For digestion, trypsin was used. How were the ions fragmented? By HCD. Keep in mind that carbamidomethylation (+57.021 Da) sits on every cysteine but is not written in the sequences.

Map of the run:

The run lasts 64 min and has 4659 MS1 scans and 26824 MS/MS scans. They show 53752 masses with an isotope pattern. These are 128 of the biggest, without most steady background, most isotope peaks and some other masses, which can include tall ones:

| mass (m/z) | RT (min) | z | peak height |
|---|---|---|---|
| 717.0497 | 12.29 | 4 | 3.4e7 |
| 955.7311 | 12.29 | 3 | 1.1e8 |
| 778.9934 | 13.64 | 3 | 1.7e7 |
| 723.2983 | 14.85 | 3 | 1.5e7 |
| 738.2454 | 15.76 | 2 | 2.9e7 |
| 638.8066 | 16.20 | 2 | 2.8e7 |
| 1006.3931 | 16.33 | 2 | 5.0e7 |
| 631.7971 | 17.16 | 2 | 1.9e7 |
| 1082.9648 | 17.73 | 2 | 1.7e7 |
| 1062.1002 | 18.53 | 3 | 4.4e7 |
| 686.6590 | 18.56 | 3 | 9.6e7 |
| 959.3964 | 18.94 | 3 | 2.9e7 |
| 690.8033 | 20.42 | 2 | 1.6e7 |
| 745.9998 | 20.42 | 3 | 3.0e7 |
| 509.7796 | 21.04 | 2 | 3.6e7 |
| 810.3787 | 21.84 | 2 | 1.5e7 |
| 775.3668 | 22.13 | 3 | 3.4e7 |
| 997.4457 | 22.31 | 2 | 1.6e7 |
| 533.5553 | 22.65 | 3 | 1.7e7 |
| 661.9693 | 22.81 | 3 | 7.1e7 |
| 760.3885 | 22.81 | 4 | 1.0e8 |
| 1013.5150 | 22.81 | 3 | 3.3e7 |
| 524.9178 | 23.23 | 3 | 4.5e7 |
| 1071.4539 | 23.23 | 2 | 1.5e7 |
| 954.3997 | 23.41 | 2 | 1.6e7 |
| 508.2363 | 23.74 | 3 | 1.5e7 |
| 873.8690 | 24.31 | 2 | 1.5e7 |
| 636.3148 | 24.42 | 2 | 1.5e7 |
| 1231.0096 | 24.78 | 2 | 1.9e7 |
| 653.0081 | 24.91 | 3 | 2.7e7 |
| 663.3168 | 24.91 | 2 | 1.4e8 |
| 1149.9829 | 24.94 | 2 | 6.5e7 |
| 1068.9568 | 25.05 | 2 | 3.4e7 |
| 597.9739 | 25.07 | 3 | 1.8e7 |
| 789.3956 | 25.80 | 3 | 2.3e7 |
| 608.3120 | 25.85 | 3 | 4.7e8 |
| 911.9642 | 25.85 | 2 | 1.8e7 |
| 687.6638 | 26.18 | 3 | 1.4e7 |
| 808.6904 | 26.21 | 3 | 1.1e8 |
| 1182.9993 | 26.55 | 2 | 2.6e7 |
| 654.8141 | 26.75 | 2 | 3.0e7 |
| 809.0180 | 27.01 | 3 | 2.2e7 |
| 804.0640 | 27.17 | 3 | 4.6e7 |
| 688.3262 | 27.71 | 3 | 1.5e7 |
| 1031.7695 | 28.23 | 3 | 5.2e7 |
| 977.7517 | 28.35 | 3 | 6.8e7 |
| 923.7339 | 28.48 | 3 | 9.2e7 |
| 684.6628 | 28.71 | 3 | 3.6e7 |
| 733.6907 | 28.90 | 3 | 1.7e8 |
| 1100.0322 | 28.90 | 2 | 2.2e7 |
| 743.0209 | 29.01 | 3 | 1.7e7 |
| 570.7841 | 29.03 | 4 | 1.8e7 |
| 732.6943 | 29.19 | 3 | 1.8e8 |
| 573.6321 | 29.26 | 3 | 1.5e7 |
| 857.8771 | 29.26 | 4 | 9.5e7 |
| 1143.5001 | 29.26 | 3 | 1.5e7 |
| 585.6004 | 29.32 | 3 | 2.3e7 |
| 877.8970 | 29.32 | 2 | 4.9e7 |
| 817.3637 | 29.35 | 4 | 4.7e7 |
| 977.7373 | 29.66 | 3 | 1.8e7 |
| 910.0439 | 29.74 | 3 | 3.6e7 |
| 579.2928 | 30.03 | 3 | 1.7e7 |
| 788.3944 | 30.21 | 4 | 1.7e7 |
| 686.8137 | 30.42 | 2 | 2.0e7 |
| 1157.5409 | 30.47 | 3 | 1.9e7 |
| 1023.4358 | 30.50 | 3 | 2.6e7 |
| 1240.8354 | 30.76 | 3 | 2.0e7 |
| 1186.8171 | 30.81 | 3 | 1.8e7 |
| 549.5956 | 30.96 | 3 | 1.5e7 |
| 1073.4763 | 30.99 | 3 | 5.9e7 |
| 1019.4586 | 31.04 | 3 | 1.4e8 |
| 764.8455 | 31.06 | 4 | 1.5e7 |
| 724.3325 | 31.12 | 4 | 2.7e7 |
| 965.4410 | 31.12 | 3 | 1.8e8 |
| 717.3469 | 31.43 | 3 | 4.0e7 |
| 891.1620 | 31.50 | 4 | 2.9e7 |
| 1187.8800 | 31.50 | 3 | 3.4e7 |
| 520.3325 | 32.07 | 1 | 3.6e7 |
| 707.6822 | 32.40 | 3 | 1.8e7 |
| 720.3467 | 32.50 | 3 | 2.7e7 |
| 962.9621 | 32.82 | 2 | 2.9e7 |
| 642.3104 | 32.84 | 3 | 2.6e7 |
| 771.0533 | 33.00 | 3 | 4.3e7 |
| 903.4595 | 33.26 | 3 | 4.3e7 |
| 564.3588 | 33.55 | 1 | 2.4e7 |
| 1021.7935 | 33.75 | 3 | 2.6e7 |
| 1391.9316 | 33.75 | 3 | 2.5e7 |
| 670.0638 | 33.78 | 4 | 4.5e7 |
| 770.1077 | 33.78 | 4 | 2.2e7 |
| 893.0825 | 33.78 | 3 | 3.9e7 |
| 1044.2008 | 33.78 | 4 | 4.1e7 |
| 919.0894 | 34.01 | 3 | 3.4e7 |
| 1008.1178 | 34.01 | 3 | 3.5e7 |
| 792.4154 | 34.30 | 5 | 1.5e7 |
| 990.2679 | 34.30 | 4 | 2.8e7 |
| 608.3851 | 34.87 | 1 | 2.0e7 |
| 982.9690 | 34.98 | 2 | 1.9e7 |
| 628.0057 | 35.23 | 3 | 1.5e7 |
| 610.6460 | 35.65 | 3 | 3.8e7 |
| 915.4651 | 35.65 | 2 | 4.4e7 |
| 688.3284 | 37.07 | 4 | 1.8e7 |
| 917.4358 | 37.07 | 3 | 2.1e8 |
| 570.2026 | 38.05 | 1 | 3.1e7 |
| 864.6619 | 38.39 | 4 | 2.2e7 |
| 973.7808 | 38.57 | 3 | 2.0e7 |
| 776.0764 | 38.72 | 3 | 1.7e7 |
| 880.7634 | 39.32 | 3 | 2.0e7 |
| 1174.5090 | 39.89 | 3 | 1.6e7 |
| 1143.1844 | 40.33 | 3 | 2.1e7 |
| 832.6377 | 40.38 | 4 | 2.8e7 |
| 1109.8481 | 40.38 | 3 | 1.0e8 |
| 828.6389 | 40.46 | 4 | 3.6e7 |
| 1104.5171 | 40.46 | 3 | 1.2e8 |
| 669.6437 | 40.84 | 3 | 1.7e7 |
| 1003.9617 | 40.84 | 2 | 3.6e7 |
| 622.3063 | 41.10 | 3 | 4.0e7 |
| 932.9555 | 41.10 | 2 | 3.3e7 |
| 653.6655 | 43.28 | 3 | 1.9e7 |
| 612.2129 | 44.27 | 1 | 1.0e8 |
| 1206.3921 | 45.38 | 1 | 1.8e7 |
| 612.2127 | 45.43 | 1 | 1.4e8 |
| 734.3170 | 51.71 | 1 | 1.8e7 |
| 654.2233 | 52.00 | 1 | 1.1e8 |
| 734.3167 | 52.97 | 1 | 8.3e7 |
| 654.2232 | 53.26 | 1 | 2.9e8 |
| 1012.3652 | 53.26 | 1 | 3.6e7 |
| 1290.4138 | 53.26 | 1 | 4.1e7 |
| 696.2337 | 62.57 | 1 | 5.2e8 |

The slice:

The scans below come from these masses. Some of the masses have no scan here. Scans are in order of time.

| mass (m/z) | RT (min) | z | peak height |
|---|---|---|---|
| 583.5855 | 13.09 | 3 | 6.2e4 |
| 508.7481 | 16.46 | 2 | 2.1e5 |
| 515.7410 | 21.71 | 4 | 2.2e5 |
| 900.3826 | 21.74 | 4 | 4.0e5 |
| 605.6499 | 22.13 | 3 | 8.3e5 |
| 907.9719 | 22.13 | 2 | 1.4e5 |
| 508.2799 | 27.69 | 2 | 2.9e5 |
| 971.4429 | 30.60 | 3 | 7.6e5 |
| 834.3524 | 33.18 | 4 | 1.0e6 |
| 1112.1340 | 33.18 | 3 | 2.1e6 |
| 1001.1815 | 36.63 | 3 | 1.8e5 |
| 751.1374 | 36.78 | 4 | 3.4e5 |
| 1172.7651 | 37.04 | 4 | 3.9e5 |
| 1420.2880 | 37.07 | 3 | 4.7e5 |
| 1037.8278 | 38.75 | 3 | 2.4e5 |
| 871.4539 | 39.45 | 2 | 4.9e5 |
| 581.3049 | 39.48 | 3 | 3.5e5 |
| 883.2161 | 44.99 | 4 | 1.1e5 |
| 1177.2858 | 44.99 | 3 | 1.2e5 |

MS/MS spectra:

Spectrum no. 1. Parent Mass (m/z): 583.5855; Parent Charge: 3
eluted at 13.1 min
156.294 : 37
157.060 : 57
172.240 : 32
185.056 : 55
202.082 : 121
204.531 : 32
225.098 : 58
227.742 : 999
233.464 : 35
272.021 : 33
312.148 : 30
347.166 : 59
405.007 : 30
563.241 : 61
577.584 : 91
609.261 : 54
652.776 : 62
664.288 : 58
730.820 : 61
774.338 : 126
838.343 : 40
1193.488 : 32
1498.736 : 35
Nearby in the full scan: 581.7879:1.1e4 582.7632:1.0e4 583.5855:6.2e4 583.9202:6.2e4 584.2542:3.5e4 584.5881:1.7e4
Leading candidate: SNSGVSHQNSSTSEGDR
Posterior probability: 99%
Marked peaks:
| m/z | ion |
|---|---|
| 185.06 | b(2)-NH3 |
| 202.08 | b(2) |
| 347.17 | y(3) |
| 563.24 | y(5) |
| 577.58 | precursor-H2O³⁺ |
| 609.26 | y(11)²⁺ |
| 652.78 | y(12)²⁺ |
| 664.29 | y(6) |
| 730.82 | y(14)²⁺ |
| 774.34 | y(15)²⁺ |

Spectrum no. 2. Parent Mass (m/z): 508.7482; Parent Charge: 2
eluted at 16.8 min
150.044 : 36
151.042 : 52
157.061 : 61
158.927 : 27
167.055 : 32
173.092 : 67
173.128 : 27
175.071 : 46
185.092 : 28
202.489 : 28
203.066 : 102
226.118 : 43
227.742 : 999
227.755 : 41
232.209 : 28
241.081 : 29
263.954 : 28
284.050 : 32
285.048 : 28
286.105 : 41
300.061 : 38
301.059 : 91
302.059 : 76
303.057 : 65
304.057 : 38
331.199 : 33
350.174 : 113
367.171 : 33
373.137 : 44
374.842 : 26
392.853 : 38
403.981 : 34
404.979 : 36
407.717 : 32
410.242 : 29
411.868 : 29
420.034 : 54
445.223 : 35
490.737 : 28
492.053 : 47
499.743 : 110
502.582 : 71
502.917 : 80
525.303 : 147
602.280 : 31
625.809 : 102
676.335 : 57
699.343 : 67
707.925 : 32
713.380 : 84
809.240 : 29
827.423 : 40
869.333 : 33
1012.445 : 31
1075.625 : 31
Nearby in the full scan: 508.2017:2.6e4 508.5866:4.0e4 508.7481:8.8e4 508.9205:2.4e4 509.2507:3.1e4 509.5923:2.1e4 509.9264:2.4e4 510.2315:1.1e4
Leading candidate: SDTSTPPSPK
Posterior probability: 90%
Marked peaks:
| m/z | ion |
|---|---|
| 175.07 | a(2) |
| 203.07 | b(2) |
| 286.11 | b(3)-H2O |
| 331.20 | y(3) |
| 373.14 | b(4)-H2O |
| 407.72 | y(8)²⁺ |
| 410.24 | y(4)-H2O |
| 499.74 | precursor-H2O²⁺ |
| 525.30 | y(5) |
| 713.38 | y(7) |

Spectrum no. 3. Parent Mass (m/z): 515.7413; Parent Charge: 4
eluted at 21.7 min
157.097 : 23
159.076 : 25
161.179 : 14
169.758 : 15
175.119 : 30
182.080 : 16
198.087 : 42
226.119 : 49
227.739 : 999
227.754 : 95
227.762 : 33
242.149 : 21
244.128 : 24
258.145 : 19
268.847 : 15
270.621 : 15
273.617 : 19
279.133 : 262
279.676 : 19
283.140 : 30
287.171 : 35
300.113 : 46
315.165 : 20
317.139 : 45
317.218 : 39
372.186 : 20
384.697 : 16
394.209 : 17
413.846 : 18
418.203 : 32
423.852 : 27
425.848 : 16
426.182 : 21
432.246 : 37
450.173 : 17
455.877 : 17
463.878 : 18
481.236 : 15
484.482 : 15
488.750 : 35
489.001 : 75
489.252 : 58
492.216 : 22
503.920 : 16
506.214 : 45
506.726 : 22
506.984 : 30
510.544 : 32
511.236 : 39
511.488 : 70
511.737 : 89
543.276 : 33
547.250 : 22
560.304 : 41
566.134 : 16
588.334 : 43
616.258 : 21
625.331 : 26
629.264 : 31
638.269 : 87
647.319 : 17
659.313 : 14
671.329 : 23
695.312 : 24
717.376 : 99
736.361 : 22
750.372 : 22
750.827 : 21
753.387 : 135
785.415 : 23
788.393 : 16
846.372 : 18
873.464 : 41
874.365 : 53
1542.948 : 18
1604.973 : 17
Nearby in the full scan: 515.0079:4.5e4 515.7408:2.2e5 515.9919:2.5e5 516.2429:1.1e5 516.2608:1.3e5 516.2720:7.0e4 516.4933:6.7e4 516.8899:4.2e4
Leading candidate: CRPCGSGVHYTPQQN[+0.9840]GLK
Posterior probability: 90%
Marked peaks:
| m/z | ion |
|---|---|
| 300.11 | b(2)-NH3 |
| 317.14 | b(2) |
| 317.22 | y(3) |
| 384.70 | y(7)-NH3²⁺ |
| 425.85 | b(11)³⁺ |
| 426.18 | b(11)³⁺ M+1 |
| 432.25 | y(4) |
| 506.21 | b(9)²⁺ |
| 511.24 | precursor-H2O⁴⁺ |
| 511.49 | precursor-NH3⁴⁺ |
| 511.74 | precursor-NH3⁴⁺ M+1 |
| 543.28 | y(5)-NH3 |
| 560.30 | y(5) |
| 629.26 | b(11)-H2O²⁺ |
| 638.27 | b(11)²⁺ |
| 671.33 | y(6)-NH3 |
| 750.83 | b(13)²⁺ |
| 785.42 | y(7) |
| 846.37 | a(8) |
| 874.37 | b(8) |

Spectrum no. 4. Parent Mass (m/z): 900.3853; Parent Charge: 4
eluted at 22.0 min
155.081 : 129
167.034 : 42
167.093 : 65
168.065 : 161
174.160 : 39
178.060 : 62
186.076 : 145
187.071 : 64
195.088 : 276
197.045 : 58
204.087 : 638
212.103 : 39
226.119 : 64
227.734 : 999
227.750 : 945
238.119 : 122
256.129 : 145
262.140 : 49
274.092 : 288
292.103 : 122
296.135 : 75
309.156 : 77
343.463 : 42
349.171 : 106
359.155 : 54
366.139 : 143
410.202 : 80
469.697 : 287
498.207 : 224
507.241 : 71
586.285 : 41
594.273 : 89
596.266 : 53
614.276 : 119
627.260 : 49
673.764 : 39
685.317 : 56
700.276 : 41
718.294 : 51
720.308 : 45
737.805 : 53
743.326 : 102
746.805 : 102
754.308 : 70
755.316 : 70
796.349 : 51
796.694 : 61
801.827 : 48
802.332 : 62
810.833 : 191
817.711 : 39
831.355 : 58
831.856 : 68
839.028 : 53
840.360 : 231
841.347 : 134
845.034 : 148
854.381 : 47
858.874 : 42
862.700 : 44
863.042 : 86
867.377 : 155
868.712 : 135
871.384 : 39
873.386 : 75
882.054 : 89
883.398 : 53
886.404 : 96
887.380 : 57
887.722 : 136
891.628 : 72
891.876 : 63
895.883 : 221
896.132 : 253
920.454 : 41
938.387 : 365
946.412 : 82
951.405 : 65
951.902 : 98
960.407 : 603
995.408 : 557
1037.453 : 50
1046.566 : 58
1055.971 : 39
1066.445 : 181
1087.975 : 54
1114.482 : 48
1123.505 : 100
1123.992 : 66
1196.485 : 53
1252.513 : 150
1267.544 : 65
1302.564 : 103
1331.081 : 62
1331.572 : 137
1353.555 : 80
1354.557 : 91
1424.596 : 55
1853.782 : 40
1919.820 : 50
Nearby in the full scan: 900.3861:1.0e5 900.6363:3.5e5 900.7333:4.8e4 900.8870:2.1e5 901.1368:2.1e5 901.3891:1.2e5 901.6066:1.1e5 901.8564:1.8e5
Leading candidate: GHTGPSSNSDHGTEAGQIGEPGTATGEAGPSCSSASDK
Posterior probability: 99%
Marked peaks:
| m/z | ion |
|---|---|
| 155.08 | internal GP |
| 167.09 | a(2) |
| 187.07 | internal GE |
| 195.09 | b(2) |
| 226.12 | internal AGP |
| 238.12 | internal TGP-H2O |
| 256.13 | internal TGP |
| 262.14 | y(2) |
| 296.14 | b(3) |
| 349.17 | y(3) |
| 359.16 | internal GTEA |
| 469.70 | y(9)²⁺ |
| 498.21 | y(10)²⁺ |
| 507.24 | y(5) |
| 594.27 | y(6) |
| 673.76 | b(14)-H2O²⁺ |
| 718.29 | b(15)²⁺ |
| 720.31 | b(8)-H2O |
| 737.81 | b(16)-H2O²⁺ |
| 746.81 | b(16)²⁺ |
| 754.31 | y(7) |
| 801.83 | b(17)-H2O²⁺ |
| 802.33 | b(17)-H2O²⁺ M+1 |
| 810.83 | b(17)²⁺ |
| 831.36 | y(18)-H2O²⁺ |
| 831.86 | y(18)-NH3²⁺ |
| 840.36 | y(18)²⁺ |
| 845.03 | b(27)³⁺ |
| 858.87 | b(18)-NH3²⁺ |
| 867.38 | b(18)²⁺ |
| 868.71 | b(28)³⁺ |
| 887.38 | b(19)-NH3²⁺ |
| 887.72 | b(29)³⁺ |
| 895.88 | b(19)²⁺ |
| 896.13 | precursor-NH3⁴⁺ |
| 938.39 | y(9) |
| 951.41 | b(20)-H2O²⁺ |
| 951.90 | b(20)-NH3²⁺ |
| 960.41 | b(20)²⁺ |
| 995.41 | y(10) |
| 1037.45 | b(22)²⁺ |
| 1066.45 | y(11) |
| 1087.98 | b(23)²⁺ |
| 1114.48 | b(24)-H2O²⁺ |
| 1252.51 | y(13) |
| 1302.56 | b(28)²⁺ |
| 1331.08 | b(29)²⁺ |
| 1331.57 | b(29)²⁺ M+1 |
| 1353.56 | y(14) |
| 1354.56 | y(14) M+1 |
| 1424.60 | y(15) |
| 1919.82 | b(20) |

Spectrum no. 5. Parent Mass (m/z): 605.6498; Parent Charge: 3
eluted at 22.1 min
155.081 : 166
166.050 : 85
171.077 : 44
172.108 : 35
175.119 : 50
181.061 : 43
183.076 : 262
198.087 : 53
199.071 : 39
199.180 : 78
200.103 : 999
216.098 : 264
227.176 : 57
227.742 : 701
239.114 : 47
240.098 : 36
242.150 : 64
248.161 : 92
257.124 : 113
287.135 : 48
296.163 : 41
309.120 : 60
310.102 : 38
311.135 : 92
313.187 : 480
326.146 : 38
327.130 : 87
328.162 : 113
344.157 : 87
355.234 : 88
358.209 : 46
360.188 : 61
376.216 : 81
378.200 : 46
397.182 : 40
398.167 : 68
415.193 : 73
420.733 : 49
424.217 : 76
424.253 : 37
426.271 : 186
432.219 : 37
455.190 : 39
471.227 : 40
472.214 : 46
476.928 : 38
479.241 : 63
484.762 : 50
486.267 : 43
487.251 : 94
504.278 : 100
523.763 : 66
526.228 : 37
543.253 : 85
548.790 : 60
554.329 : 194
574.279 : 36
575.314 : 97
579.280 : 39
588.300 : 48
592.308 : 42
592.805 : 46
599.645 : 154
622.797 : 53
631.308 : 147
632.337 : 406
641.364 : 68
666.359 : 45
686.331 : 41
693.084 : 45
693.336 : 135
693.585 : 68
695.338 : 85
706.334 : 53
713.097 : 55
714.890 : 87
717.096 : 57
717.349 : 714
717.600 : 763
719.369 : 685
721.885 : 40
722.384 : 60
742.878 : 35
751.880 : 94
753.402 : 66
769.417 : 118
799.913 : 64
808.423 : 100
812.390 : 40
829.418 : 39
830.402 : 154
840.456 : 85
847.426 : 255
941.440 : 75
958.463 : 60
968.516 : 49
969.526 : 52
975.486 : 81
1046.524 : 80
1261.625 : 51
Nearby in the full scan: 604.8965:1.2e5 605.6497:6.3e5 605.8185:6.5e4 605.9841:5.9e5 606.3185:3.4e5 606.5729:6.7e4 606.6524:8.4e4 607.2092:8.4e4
Leading candidate: AQLLQSQAQQSGAQQTK
Posterior probability: 99%
Marked peaks:
| m/z | ion |
|---|---|
| 172.11 | a(2) |
| 183.08 | b(2)-NH3 |
| 198.09 | internal QS-H2O |
| 199.18 | internal LL-CO |
| 200.10 | b(2) |
| 216.10 | internal QS |
| 227.18 | internal LL |
| 242.15 | internal QL |
| 248.16 | y(2) |
| 257.12 | internal QQ |
| 287.14 | internal SQA |
| 296.16 | b(3)-NH3 |
| 313.19 | b(3) |
| 326.15 | internal QSQ-H2O |
| 328.16 | internal QAQ |
| 344.16 | internal QSQ |
| 355.23 | internal QLL |
| 358.21 | y(3)-H2O |
| 360.19 | y(7)²⁺ |
| 376.22 | y(3) |
| 415.19 | internal QSQA |
| 424.22 | y(8)²⁺ |
| 426.27 | b(4) |
| 479.24 | y(9)-H2O²⁺ |
| 486.27 | y(4)-H2O |
| 487.25 | y(4)-NH3 |
| 504.28 | y(4) |
| 523.76 | y(10)²⁺ |
| 554.33 | b(5) |
| 575.31 | y(5) |
| 579.28 | y(11)-NH3²⁺ |
| 599.65 | precursor-H2O³⁺ |
| 622.80 | y(12)-NH3²⁺ |
| 631.31 | y(12)²⁺ |
| 632.34 | y(6) |
| 641.36 | b(6) |
| 686.33 | y(13)-H2O²⁺ |
| 695.34 | y(13)²⁺ |
| 719.37 | y(7) |
| 742.88 | y(14)-H2O²⁺ |
| 751.88 | y(14)²⁺ |
| 769.42 | b(7) |
| 799.91 | y(15)-NH3²⁺ |
| 808.42 | y(15)²⁺ |
| 829.42 | y(8)-H2O |
| 830.40 | y(8)-NH3 |
| 840.46 | b(8) |
| 847.43 | y(8) |
| 958.46 | y(9)-NH3 |
| 968.52 | b(9) |
| 969.53 | b(9) M+1 |
| 975.49 | y(9) |
| 1046.52 | y(10) |

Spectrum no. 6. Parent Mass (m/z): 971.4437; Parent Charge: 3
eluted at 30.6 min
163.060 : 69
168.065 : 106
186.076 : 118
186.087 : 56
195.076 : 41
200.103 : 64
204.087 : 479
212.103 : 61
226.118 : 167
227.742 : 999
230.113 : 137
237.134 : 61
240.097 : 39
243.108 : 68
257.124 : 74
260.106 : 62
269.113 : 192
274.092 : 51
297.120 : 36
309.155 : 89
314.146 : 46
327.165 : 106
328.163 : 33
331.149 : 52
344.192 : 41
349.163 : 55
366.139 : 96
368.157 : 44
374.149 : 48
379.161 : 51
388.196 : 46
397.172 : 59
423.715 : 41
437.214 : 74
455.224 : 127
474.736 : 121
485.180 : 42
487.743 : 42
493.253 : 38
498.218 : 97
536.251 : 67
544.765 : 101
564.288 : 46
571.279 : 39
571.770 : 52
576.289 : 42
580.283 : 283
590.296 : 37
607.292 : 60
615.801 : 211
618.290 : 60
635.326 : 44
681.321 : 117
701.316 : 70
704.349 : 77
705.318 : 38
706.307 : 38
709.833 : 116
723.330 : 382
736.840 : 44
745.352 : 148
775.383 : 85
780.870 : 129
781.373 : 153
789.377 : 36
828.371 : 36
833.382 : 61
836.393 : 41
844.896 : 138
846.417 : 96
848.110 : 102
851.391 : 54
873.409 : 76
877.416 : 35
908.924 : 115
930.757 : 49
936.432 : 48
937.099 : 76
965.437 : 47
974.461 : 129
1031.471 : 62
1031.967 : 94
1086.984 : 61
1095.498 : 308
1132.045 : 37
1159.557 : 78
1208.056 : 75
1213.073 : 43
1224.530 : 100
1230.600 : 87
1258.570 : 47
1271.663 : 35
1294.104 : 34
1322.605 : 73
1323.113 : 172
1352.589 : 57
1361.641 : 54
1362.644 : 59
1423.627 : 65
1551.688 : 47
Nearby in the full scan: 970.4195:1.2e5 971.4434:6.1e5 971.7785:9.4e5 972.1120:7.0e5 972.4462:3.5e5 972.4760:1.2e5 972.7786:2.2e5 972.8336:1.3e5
Leading candidate: NPHVQQAAQNAAMGAAQGAMNQPQTQYS
Posterior probability: 98%
Marked peaks:
| m/z | ion |
|---|---|
| 186.09 | internal NA |
| 195.08 | b(2)-NH3 |
| 200.10 | internal QA |
| 212.10 | b(2) |
| 226.12 | internal QP |
| 230.11 | internal QT |
| 237.13 | internal HV |
| 243.11 | internal QN |
| 257.12 | internal QQ |
| 260.11 | internal AMG |
| 269.11 | y(2) |
| 309.16 | internal PQT-H2O |
| 314.15 | internal AQN |
| 327.17 | internal PQT |
| 328.16 | internal QQA |
| 331.15 | b(3)-H2O |
| 349.16 | b(3) |
| 374.15 | internal MNQ |
| 379.16 | y(3)-H2O |
| 388.20 | b(7)²⁺ |
| 397.17 | y(3) |
| 423.72 | b(8)²⁺ |
| 455.22 | internal QPQT |
| 487.74 | b(9)²⁺ |
| 493.25 | internal HVQQ |
| 498.22 | y(4) |
| 536.25 | b(10)-NH3²⁺ |
| 544.77 | b(10)²⁺ |
| 571.28 | b(11)-H2O²⁺ |
| 571.77 | b(11)-NH3²⁺ |
| 576.29 | b(5) |
| 580.28 | b(11)²⁺ |
| 607.29 | b(12)-NH3²⁺ |
| 615.80 | b(12)²⁺ |
| 618.29 | internal PQTQY |
| 681.32 | b(13)²⁺ |
| 701.32 | b(14)-NH3²⁺ |
| 704.35 | b(6) |
| 705.32 | y(6)-H2O |
| 706.31 | y(6)-NH3 |
| 709.83 | b(14)²⁺ |
| 723.33 | y(6) |
| 736.84 | b(15)-NH3²⁺ |
| 745.35 | b(15)²⁺ |
| 775.38 | b(7) |
| 780.87 | b(16)²⁺ |
| 781.37 | b(16)²⁺ M+1 |
| 833.38 | y(7)-H2O |
| 836.39 | b(17)-NH3²⁺ |
| 844.90 | b(17)²⁺ |
| 846.42 | b(8) |
| 851.39 | y(7) |
| 873.41 | b(18)²⁺ |
| 908.92 | b(19)²⁺ |
| 965.44 | y(8) |
| 1031.47 | b(21)²⁺ |
| 1031.97 | b(21)²⁺ M+1 |
| 1086.98 | b(22)-NH3²⁺ |
| 1095.50 | b(22)²⁺ |
| 1159.56 | b(11) |
| 1208.06 | b(24)²⁺ |
| 1224.53 | y(11) |
| 1230.60 | b(12) |
| 1258.57 | b(25)²⁺ |
| 1322.61 | b(26)²⁺ |
| 1323.11 | b(26)²⁺ M+1 |
| 1352.59 | y(12) |
| 1361.64 | b(13) |
| 1362.64 | b(13) M+1 |
| 1423.63 | y(13) |
| 1551.69 | y(15) |

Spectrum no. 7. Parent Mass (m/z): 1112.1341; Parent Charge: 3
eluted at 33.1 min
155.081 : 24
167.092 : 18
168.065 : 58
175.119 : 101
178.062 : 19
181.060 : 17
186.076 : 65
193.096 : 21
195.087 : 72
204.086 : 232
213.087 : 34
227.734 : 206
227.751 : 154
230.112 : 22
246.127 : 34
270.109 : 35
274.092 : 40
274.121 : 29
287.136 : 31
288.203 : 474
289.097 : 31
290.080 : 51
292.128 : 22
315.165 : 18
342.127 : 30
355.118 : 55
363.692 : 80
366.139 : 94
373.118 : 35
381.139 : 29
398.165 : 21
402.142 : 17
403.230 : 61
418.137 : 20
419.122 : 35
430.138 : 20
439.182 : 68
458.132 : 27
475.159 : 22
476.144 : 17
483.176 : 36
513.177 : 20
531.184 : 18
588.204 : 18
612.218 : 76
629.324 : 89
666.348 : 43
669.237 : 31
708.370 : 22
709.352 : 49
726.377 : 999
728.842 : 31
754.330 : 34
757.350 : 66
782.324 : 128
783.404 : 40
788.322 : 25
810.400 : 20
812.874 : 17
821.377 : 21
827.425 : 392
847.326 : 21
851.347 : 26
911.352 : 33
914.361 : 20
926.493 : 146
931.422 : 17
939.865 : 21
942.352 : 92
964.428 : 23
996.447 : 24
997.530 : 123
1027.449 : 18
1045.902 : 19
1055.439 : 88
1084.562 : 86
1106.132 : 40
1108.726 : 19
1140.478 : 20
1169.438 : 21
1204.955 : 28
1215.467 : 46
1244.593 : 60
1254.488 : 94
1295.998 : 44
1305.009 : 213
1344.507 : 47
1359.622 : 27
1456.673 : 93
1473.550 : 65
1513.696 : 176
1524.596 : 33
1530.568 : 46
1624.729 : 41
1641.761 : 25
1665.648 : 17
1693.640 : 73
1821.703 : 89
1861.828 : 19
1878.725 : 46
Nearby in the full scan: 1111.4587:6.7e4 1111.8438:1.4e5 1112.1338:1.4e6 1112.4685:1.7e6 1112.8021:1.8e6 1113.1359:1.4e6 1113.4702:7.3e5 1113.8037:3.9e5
Leading candidate: GHCQEGLCICEEGYQGPDCSAVTPPEDLR
Posterior probability: 99%
Marked peaks:
| m/z | ion |
|---|---|
| 155.08 | internal GP |
| 167.09 | a(2) |
| 175.12 | y(1) |
| 178.06 | b(3)²⁺ |
| 195.09 | b(2) |
| 213.09 | internal PD |
| 246.13 | internal LC-CO |
| 270.11 | internal GPD |
| 274.12 | internal LC |
| 288.20 | y(2) |
| 289.10 | internal CQ |
| 290.08 | internal CE |
| 292.13 | internal YQ |
| 315.17 | y(5)²⁺ |
| 342.13 | internal PED |
| 355.12 | b(3) |
| 363.69 | y(6)²⁺ |
| 373.12 | internal PDC |
| 398.17 | internal QGPD |
| 403.23 | y(3) |
| 418.14 | internal CQE |
| 419.12 | internal CEE |
| 430.14 | internal GPDC |
| 439.18 | internal PPED |
| 475.16 | internal CQEG |
| 476.14 | internal CEEG |
| 483.18 | b(4) |
| 531.18 | internal PDCSA |
| 612.22 | b(5) |
| 629.32 | y(5) |
| 669.24 | b(6) |
| 708.37 | y(6)-H2O |
| 709.35 | y(6)-NH3 |
| 726.38 | y(6) |
| 728.84 | y(13)²⁺ |
| 754.33 | a(7) |
| 757.35 | y(14)²⁺ |
| 782.32 | b(7) |
| 810.40 | y(7)-NH3 |
| 812.87 | y(15)-NH3²⁺ |
| 821.38 | y(15)²⁺ |
| 827.43 | y(7) |
| 847.33 | b(14)²⁺ |
| 911.35 | b(15)²⁺ |
| 914.36 | a(8) |
| 926.49 | y(8) |
| 931.42 | y(17)²⁺ |
| 939.87 | b(16)²⁺ |
| 942.35 | b(8) |
| 997.53 | y(9) |
| 1027.45 | a(9) |
| 1045.90 | b(18)²⁺ |
| 1055.44 | b(9) |
| 1084.56 | y(10) |
| 1106.13 | precursor-H2O³⁺ |
| 1140.48 | y(20)²⁺ |
| 1169.44 | b(20)²⁺ |
| 1204.96 | b(21)²⁺ |
| 1215.47 | b(10) |
| 1244.59 | y(11) |
| 1254.49 | b(22)²⁺ |
| 1296.00 | b(23)-H2O²⁺ |
| 1305.01 | b(23)²⁺ |
| 1344.51 | b(11) |
| 1359.62 | y(12) |
| 1456.67 | y(13) |
| 1473.55 | b(12) |
| 1513.70 | y(14) |
| 1530.57 | b(13) |
| 1624.73 | y(15)-NH3 |
| 1641.76 | y(15) |
| 1665.65 | a(14) |
| 1693.64 | b(14) |
| 1821.70 | b(15) |
| 1861.83 | y(17) |
| 1878.73 | b(16) |

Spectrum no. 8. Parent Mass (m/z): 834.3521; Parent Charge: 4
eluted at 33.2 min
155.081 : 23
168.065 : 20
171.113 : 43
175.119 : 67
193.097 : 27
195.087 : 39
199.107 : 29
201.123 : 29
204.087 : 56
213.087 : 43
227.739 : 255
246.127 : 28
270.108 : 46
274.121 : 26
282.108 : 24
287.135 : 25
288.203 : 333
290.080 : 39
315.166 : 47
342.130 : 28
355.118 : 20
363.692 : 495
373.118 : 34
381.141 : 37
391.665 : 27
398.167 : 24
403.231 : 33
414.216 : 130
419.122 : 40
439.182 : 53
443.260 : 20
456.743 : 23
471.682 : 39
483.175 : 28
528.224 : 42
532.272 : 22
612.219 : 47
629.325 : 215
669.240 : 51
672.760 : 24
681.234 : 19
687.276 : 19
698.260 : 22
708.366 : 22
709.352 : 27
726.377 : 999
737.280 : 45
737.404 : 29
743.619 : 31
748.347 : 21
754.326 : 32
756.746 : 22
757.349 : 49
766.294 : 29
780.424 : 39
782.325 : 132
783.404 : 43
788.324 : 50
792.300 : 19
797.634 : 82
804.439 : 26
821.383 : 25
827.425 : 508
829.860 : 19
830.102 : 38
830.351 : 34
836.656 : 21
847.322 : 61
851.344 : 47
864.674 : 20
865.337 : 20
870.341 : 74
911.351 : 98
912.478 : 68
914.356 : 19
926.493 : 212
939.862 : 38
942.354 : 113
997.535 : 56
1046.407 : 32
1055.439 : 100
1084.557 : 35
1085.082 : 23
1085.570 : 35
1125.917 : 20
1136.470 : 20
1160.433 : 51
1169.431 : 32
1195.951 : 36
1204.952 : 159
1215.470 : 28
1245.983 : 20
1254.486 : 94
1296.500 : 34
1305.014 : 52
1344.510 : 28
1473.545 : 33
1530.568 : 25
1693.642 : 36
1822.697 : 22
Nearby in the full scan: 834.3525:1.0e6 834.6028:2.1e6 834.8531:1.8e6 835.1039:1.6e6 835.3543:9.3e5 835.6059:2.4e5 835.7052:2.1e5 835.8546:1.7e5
Same neutral mass as scan 7, at another charge and at about the same time. The peaks in common include scan 7's y(6), y(6)²⁺, y(7), y(8), y(9), y(10), y(14)²⁺ and y(15)²⁺.
Leading candidate: GHCQEGLCICEEGYQGPDCSAVTPPEDLR
Posterior probability: 99%
Marked peaks:
| m/z | ion |
|---|---|
| 155.08 | internal GP |
| 171.11 | internal GL |
| 175.12 | y(1) |
| 195.09 | b(2) |
| 199.11 | internal TP |
| 201.12 | internal VT |
| 213.09 | internal PD |
| 246.13 | internal LC-CO |
| 270.11 | internal GPD |
| 274.12 | internal LC |
| 288.20 | y(2) |
| 290.08 | internal CE |
| 315.17 | y(5)²⁺ |
| 342.13 | internal PED |
| 355.12 | b(3) |
| 363.69 | y(6)²⁺ |
| 373.12 | internal PDC |
| 391.67 | b(7)²⁺ |
| 398.17 | internal QGPD |
| 403.23 | y(3) |
| 414.22 | y(7)²⁺ |
| 419.12 | internal CEE |
| 439.18 | internal PPED |
| 471.68 | b(8)²⁺ |
| 483.18 | b(4) |
| 528.22 | b(9)²⁺ |
| 532.27 | y(4) |
| 612.22 | b(5) |
| 629.33 | y(5) |
| 669.24 | b(6) |
| 672.76 | b(11)²⁺ |
| 708.37 | y(6)-H2O |
| 709.35 | y(6)-NH3 |
| 726.38 | y(6) |
| 737.28 | b(12)²⁺ |
| 748.35 | y(14)-H2O²⁺ |
| 754.33 | a(7) |
| 757.35 | y(14)²⁺ |
| 782.33 | b(7) |
| 821.38 | y(15)²⁺ |
| 827.43 | y(7) |
| 830.10 | precursor-NH3⁴⁺ |
| 830.35 | precursor-NH3⁴⁺ M+1 |
| 847.32 | b(14)²⁺ |
| 911.35 | b(15)²⁺ |
| 914.36 | a(8) |
| 926.49 | y(8) |
| 939.86 | b(16)²⁺ |
| 942.35 | b(8) |
| 997.54 | y(9) |
| 1055.44 | b(9) |
| 1084.56 | y(10) |
| 1125.92 | b(19)²⁺ |
| 1160.43 | b(20)-H2O²⁺ |
| 1169.43 | b(20)²⁺ |
| 1195.95 | b(21)-H2O²⁺ |
| 1204.95 | b(21)²⁺ |
| 1215.47 | b(10) |
| 1245.98 | b(22)-NH3²⁺ |
| 1254.49 | b(22)²⁺ |
| 1296.50 | b(23)-NH3²⁺ |
| 1305.01 | b(23)²⁺ |
| 1344.51 | b(11) |
| 1473.55 | b(12) |
| 1530.57 | b(13) |
| 1693.64 | b(14) |

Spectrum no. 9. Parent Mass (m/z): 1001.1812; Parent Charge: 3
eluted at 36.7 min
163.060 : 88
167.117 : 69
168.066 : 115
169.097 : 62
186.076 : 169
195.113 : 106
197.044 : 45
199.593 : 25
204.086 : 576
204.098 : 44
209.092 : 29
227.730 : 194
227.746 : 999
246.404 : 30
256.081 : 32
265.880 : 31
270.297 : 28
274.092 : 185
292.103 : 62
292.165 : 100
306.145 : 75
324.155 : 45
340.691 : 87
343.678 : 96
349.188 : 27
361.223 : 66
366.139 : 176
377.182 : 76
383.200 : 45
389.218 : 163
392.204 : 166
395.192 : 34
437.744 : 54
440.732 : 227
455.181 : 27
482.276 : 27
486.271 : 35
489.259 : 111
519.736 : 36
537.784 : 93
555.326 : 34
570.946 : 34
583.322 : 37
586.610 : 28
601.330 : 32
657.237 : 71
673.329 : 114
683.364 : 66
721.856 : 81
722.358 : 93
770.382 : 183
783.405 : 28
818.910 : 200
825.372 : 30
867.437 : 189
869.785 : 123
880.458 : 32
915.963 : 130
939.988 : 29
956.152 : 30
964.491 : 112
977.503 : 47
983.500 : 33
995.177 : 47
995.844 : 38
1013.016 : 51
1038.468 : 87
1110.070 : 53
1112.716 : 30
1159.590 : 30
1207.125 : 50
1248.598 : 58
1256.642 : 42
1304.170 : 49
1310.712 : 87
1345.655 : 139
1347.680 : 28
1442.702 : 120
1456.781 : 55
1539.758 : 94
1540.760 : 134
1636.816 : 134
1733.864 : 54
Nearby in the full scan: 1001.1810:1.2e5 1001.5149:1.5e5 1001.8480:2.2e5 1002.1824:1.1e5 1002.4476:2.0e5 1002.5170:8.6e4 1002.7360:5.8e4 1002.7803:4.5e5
Leading candidate: EPPAPPPPPPPPPPPPPPPLPTYASCSPR
Posterior probability: 99%
Marked peaks:
| m/z | ion |
|---|---|
| 209.09 | b(2)-H2O |
| 292.17 | internal PPP |
| 306.15 | b(3)-H2O |
| 324.16 | b(3) |
| 377.18 | b(4)-H2O |
| 389.22 | internal PPPP |
| 395.19 | b(4) |
| 486.27 | internal PPPPP |
| 519.74 | y(9)²⁺ |
| 583.32 | internal PPPPPP |
| 673.33 | y(12)²⁺ |
| 721.86 | y(13)²⁺ |
| 722.36 | y(13)²⁺ M+1 |
| 770.38 | y(14)²⁺ |
| 783.41 | b(8) |
| 818.91 | y(15)²⁺ |
| 867.44 | y(16)²⁺ |
| 880.46 | b(9) |
| 915.96 | y(17)²⁺ |
| 964.49 | y(18)²⁺ |
| 977.50 | b(10) |
| 995.18 | precursor-H2O³⁺ |
| 1013.02 | y(19)²⁺ |
| 1038.47 | y(9) |
| 1110.07 | y(21)²⁺ |
| 1207.13 | y(23)²⁺ |
| 1248.60 | y(11) |
| 1304.17 | y(25)²⁺ |
| 1345.66 | y(12) |
| 1442.70 | y(13) |
| 1539.76 | y(14) |
| 1540.76 | y(14) M+1 |
| 1636.82 | y(15) |
| 1733.86 | y(16) |

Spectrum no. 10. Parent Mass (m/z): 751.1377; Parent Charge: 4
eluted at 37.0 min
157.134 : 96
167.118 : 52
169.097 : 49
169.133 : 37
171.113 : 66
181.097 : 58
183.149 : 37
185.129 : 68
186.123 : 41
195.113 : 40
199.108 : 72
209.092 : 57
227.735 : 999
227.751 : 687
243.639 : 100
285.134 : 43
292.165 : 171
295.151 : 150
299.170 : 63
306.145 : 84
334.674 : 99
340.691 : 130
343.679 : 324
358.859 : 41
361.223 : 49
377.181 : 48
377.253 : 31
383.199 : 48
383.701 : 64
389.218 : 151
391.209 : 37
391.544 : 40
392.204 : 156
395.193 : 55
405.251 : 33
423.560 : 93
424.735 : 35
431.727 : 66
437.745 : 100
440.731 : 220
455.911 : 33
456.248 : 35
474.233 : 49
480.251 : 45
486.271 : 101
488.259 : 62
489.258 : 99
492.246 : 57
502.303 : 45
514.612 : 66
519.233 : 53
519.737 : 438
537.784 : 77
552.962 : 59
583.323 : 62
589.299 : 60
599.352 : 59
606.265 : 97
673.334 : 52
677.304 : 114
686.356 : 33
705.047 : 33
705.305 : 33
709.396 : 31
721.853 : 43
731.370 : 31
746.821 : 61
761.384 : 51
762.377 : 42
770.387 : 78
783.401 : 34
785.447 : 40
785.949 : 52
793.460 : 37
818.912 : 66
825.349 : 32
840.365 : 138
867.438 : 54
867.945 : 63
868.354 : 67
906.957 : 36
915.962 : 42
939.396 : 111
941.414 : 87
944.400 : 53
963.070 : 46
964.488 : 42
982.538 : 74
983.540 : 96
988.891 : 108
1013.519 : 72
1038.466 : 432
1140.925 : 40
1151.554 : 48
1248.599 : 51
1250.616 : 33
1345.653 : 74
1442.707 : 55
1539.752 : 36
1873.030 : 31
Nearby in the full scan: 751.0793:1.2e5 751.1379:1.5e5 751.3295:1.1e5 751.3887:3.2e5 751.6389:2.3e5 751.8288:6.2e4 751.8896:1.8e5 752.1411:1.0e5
The same neutral mass as scan 9, in a different charge state and at about the same time. Shared peaks include that scan's y(13), y(13)²⁺, y(14), y(14)²⁺, y(15)²⁺, y(16)²⁺, y(17)²⁺ and y(18)²⁺.
Leading candidate: EPPAPPPPPPPPPPPPPPPLPTYASCSPR
Posterior probability: 99%
Marked peaks:
| m/z | ion |
|---|---|
| 199.11 | a(2) |
| 209.09 | b(2)-H2O |
| 292.17 | internal PPP |
| 306.15 | b(3)-H2O |
| 377.18 | b(4)-H2O |
| 389.22 | internal PPPP |
| 395.19 | b(4) |
| 405.25 | internal PPPL |
| 474.23 | b(5)-H2O |
| 486.27 | internal PPPPP |
| 492.25 | b(5) |
| 502.30 | internal PPPPL |
| 519.23 | y(4) |
| 519.74 | y(9)²⁺ |
| 583.32 | internal PPPPPP |
| 589.30 | b(6) |
| 599.35 | internal PPPPPL |
| 606.27 | y(5) |
| 673.33 | y(12)²⁺ |
| 677.30 | y(6) |
| 686.36 | b(7) |
| 721.85 | y(13)²⁺ |
| 761.38 | y(14)-H2O²⁺ |
| 770.39 | y(14)²⁺ |
| 783.40 | b(8) |
| 818.91 | y(15)²⁺ |
| 840.37 | y(7) |
| 867.44 | y(16)²⁺ |
| 867.95 | y(16)²⁺ M+1 |
| 906.96 | y(17)-H2O²⁺ |
| 915.96 | y(17)²⁺ |
| 941.41 | y(8) |
| 964.49 | y(18)²⁺ |
| 1038.47 | y(9) |
| 1151.55 | y(10) |
| 1248.60 | y(11) |
| 1345.65 | y(12) |
| 1442.71 | y(13) |
| 1539.75 | y(14) |

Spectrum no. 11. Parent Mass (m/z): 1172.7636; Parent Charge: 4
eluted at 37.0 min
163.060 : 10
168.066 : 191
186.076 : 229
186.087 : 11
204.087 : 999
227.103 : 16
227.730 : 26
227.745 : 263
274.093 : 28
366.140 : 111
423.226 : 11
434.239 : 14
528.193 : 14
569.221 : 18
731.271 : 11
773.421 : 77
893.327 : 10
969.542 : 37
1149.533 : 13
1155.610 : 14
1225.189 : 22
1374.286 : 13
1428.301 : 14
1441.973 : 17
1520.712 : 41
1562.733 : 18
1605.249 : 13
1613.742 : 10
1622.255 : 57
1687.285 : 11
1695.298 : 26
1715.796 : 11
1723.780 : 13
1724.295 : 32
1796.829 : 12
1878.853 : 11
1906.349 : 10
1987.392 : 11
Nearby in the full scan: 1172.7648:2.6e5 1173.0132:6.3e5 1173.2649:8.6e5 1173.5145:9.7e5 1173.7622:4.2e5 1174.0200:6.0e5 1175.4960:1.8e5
Leading candidate: unknown

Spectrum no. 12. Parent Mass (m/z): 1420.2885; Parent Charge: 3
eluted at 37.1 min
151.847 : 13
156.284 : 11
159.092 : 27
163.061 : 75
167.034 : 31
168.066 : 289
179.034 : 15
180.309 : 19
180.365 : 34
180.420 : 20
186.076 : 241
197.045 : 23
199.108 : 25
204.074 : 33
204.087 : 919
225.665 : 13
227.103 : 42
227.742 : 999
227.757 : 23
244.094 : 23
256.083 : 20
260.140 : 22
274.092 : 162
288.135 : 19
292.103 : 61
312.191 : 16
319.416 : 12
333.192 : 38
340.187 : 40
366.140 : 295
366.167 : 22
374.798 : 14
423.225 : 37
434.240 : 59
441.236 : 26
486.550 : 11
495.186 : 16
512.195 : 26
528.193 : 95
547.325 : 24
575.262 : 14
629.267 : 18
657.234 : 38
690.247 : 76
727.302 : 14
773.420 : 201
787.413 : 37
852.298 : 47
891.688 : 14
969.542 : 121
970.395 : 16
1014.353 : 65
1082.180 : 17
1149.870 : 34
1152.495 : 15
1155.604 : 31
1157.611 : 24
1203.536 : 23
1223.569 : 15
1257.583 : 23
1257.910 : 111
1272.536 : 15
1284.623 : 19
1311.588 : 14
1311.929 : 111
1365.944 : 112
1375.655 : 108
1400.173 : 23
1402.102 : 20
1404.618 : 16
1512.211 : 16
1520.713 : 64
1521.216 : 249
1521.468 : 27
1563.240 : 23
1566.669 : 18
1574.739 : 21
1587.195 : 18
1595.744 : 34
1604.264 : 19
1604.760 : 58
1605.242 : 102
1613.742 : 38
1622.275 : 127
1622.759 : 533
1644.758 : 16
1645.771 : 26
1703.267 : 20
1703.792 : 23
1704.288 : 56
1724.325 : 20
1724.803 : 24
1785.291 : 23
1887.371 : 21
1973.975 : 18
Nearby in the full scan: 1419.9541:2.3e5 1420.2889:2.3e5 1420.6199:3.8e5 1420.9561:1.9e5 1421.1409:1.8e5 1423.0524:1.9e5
Leading candidate: NETTSENGHVTLICEAEGEPVPEITWK carrying about 1216 Da of N-glycan of unsettled composition, taking the precursor as the M+2 isotope peak
Posterior probability: 90%
Marked peaks:
| m/z | ion |
|---|---|
| 159.09 | imm W |
| 168.07 | HexNAc-2H2O |
| 186.08 | HexNAc-H2O |
| 204.09 | HexNAc |
| 244.09 | b(2) |
| 333.19 | y(2) |
| 340.19 | internal PEI |
| 366.14 | HexHexNAc |
| 423.23 | internal EPVP |
| 434.24 | y(3) |
| 441.24 | internal PEIT |
| 528.19 | Hex2HexNAc |
| 547.33 | y(4) |
| 773.42 | y(6) |
| 969.54 | y(8) |
| 970.40 | b(9) |
| 1152.50 | b(11)-H2O |
| 1155.60 | y(10) |
| 1311.59 | Y5³⁺ |
| 1520.71 | Y0²⁺ |
| 1644.76 | y(14) |
| 1645.77 | y(14) M+1 |

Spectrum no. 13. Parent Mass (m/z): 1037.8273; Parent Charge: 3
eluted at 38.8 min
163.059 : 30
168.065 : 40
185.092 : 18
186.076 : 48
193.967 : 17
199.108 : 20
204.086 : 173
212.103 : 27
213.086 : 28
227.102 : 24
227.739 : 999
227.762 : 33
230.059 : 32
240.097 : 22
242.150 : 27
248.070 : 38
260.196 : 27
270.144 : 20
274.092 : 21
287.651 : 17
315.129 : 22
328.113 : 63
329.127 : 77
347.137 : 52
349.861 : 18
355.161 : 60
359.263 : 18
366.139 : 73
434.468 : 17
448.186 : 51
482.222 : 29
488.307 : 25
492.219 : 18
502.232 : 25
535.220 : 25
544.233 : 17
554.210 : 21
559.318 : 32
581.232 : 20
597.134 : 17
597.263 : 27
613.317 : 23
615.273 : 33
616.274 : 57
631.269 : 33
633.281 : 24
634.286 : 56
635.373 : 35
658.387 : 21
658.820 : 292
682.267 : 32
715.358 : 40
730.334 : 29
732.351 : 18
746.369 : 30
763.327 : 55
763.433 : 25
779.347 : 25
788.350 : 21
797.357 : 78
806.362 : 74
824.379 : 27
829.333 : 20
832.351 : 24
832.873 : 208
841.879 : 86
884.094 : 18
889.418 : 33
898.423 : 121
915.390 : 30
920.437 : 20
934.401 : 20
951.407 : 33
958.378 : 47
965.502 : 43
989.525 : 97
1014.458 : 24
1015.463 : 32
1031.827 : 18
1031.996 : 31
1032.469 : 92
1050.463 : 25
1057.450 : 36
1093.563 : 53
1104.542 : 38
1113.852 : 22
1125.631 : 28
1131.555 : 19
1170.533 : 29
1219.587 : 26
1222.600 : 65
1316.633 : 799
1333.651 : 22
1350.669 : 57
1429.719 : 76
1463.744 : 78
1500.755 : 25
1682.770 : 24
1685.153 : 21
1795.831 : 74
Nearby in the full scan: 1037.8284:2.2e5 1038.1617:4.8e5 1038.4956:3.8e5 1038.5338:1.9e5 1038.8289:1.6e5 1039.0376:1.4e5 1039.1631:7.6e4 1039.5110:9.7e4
Leading candidate: CSVTSVESTVSSGTQTAIPDDPEQFEVIK
Posterior probability: 99%
Marked peaks:
| m/z | ion |
|---|---|
| 230.06 | b(2)-H2O |
| 248.07 | b(2) |
| 260.20 | y(2) |
| 328.11 | internal PDD |
| 329.13 | b(3)-H2O |
| 347.14 | b(3) |
| 355.16 | internal PEQ |
| 359.26 | y(3) |
| 448.19 | b(4) |
| 488.31 | y(4) |
| 502.23 | internal PEQF |
| 535.22 | b(5) |
| 554.21 | internal PDDPE |
| 616.27 | b(6)-H2O |
| 631.27 | internal PEQFE |
| 634.29 | b(6) |
| 635.37 | y(5) |
| 658.82 | y(11)²⁺ |
| 682.27 | internal PDDPEQ |
| 715.36 | y(12)²⁺ |
| 730.33 | internal PEQFEV |
| 763.33 | b(7) |
| 763.43 | y(6) |
| 832.35 | b(8)-H2O |
| 951.41 | b(9) |
| 989.53 | y(8) |
| 1031.83 | precursor-H2O³⁺ |
| 1032.47 | b(10)-H2O |
| 1050.46 | b(10) |
| 1131.56 | y(21)²⁺ |
| 1219.59 | y(10) |
| 1316.63 | y(11) |
| 1429.72 | y(12) |
| 1500.76 | y(13) |
| 1795.83 | b(18) |
Probably mixed in: EELQLLQEQGSYVGEVVR (2+), giving y(5) 559.32, b(5) 613.32, y(6) 658.39, y(9) 965.50, y(10) 1093.56, y(11) 1222.60, y(12) 1350.67, y(13) 1463.74

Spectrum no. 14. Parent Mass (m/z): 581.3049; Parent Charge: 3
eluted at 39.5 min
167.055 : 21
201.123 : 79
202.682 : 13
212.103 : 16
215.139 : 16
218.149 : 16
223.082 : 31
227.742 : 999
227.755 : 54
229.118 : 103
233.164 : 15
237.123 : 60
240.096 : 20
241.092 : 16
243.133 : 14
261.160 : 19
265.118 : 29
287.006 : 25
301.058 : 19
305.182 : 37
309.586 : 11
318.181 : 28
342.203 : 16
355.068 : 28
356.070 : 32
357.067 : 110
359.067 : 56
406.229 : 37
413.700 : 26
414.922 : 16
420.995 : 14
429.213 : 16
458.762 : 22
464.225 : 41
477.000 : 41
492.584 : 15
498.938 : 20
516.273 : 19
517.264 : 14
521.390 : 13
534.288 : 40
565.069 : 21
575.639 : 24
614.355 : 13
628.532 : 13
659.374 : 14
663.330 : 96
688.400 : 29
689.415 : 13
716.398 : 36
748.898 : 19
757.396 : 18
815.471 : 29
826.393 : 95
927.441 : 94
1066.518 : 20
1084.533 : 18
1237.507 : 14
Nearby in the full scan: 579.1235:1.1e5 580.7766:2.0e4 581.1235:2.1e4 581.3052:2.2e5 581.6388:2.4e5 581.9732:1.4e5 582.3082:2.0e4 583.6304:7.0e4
Leading candidate: VELFGLGVTYEQTSAK
Posterior probability: 99%
Marked peaks:
| m/z | ion |
|---|---|
| 201.12 | a(2) |
| 218.15 | y(2) |
| 229.12 | b(2) |
| 305.18 | y(3) |
| 318.18 | internal LFG |
| 342.20 | b(3) |
| 406.23 | y(4) |
| 413.70 | y(7)²⁺ |
| 464.23 | y(8)²⁺ |
| 516.27 | y(5)-H2O |
| 517.26 | y(5)-NH3 |
| 534.29 | y(5) |
| 659.37 | b(6) |
| 663.33 | y(6) |
| 688.40 | a(7) |
| 716.40 | b(7) |
| 757.40 | y(14)²⁺ |
| 815.47 | b(8) |
| 826.39 | y(7) |
| 927.44 | y(8) |

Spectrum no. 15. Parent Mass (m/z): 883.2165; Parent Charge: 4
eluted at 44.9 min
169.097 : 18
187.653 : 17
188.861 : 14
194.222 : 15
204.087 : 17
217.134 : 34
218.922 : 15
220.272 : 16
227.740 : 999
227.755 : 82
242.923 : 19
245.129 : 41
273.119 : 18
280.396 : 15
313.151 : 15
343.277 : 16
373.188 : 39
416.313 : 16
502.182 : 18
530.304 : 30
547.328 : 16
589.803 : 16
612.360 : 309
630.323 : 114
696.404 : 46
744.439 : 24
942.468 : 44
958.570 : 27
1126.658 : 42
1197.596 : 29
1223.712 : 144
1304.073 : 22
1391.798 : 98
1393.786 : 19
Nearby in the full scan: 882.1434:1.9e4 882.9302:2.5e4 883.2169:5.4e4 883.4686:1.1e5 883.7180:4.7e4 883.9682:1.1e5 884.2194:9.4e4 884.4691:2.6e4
Leading candidate: ASNPFLPSGAPATGPSVTNPFQPAPPATLTLNQLR
Posterior probability: 90%
Marked peaks:
| m/z | ion |
|---|---|
| 273.12 | b(3) |
| 313.15 | internal TNP |
| 373.19 | internal PFQ |
| 530.30 | y(4) |
| 612.36 | y(11)²⁺ |
| 630.32 | b(6) |
| 696.40 | y(13)²⁺ |
| 744.44 | y(6) |
| 942.47 | b(10) |
| 958.57 | y(8) |
| 1126.66 | y(10) |
| 1223.71 | y(11) |
| 1391.80 | y(13) |

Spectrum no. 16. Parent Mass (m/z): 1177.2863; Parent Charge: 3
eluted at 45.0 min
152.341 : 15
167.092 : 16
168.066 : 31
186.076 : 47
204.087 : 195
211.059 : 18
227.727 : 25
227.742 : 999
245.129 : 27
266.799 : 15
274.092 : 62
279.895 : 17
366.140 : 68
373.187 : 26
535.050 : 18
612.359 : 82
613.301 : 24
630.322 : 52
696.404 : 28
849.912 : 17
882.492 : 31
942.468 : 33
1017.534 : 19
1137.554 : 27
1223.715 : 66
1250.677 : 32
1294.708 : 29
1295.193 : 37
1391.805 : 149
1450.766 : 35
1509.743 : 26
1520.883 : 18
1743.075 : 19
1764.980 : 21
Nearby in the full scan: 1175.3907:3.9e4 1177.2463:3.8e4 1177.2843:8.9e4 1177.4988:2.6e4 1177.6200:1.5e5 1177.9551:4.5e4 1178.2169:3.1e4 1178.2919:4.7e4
The same neutral mass as scan 15, in a different charge state and at about the same time. Recurring here: scan 15's b(6), b(10), y(11), y(11)²⁺, y(13) and y(13)²⁺.
Leading candidate: ASNPFLPSGAPATGPSVTNPFQPAPPATLTLNQLR
Posterior probability: 60%
Marked peaks:
| m/z | ion |
|---|---|
| 373.19 | internal PFQ |
| 612.36 | y(11)²⁺ |
| 613.30 | b(6)-NH3 |
| 630.32 | b(6) |
| 696.40 | y(13)²⁺ |
| 882.49 | y(16)²⁺ |
| 942.47 | b(10) |
| 1223.72 | y(11) |
| 1391.81 | y(13) |
| 1450.77 | y(29)²⁺ |

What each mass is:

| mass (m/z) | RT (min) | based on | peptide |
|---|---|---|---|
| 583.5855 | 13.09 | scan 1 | SNSGVSHQNSSTSEGDR |
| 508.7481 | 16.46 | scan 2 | SDTSTPPSPK |
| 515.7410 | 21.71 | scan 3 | CRPCGSGVHYTPQQN[+0.9840]GLK |
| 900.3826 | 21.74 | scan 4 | GHTGPSSNSDHGTEAGQIGEPGTATGEAGPSCSSASDK |
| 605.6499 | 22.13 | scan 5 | AQLLQSQAQQSGAQQTK |
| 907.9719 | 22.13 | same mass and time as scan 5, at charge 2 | AQLLQSQAQQSGAQQTK |
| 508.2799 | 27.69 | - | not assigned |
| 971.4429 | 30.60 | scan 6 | NPHVQQAAQNAAMGAAQGAMNQPQTQYS |
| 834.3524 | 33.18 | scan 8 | GHCQEGLCICEEGYQGPDCSAVTPPEDLR |
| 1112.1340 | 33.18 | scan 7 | GHCQEGLCICEEGYQGPDCSAVTPPEDLR |
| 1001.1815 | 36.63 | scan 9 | EPPAPPPPPPPPPPPPPPPLPTYASCSPR |
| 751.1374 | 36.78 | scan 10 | EPPAPPPPPPPPPPPPPPPLPTYASCSPR |
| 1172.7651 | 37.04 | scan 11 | not assigned |
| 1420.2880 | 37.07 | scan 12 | NETTSENGHVTLICEAEGEPVPEITWK, glycosylated (about 1216 Da of glycan, composition uncertain), taking the precursor as the M+2 isotope peak |
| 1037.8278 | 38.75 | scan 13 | CSVTSVESTVSSGTQTAIPDDPEQFEVIK |
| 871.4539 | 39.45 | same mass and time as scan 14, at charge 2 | VELFGLGVTYEQTSAK |
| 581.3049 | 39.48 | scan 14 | VELFGLGVTYEQTSAK |
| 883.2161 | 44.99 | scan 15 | ASNPFLPSGAPATGPSVTNPFQPAPPATLTLNQLR |
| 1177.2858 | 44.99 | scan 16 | ASNPFLPSGAPATGPSVTNPFQPAPPATLTLNQLR (uncertain) |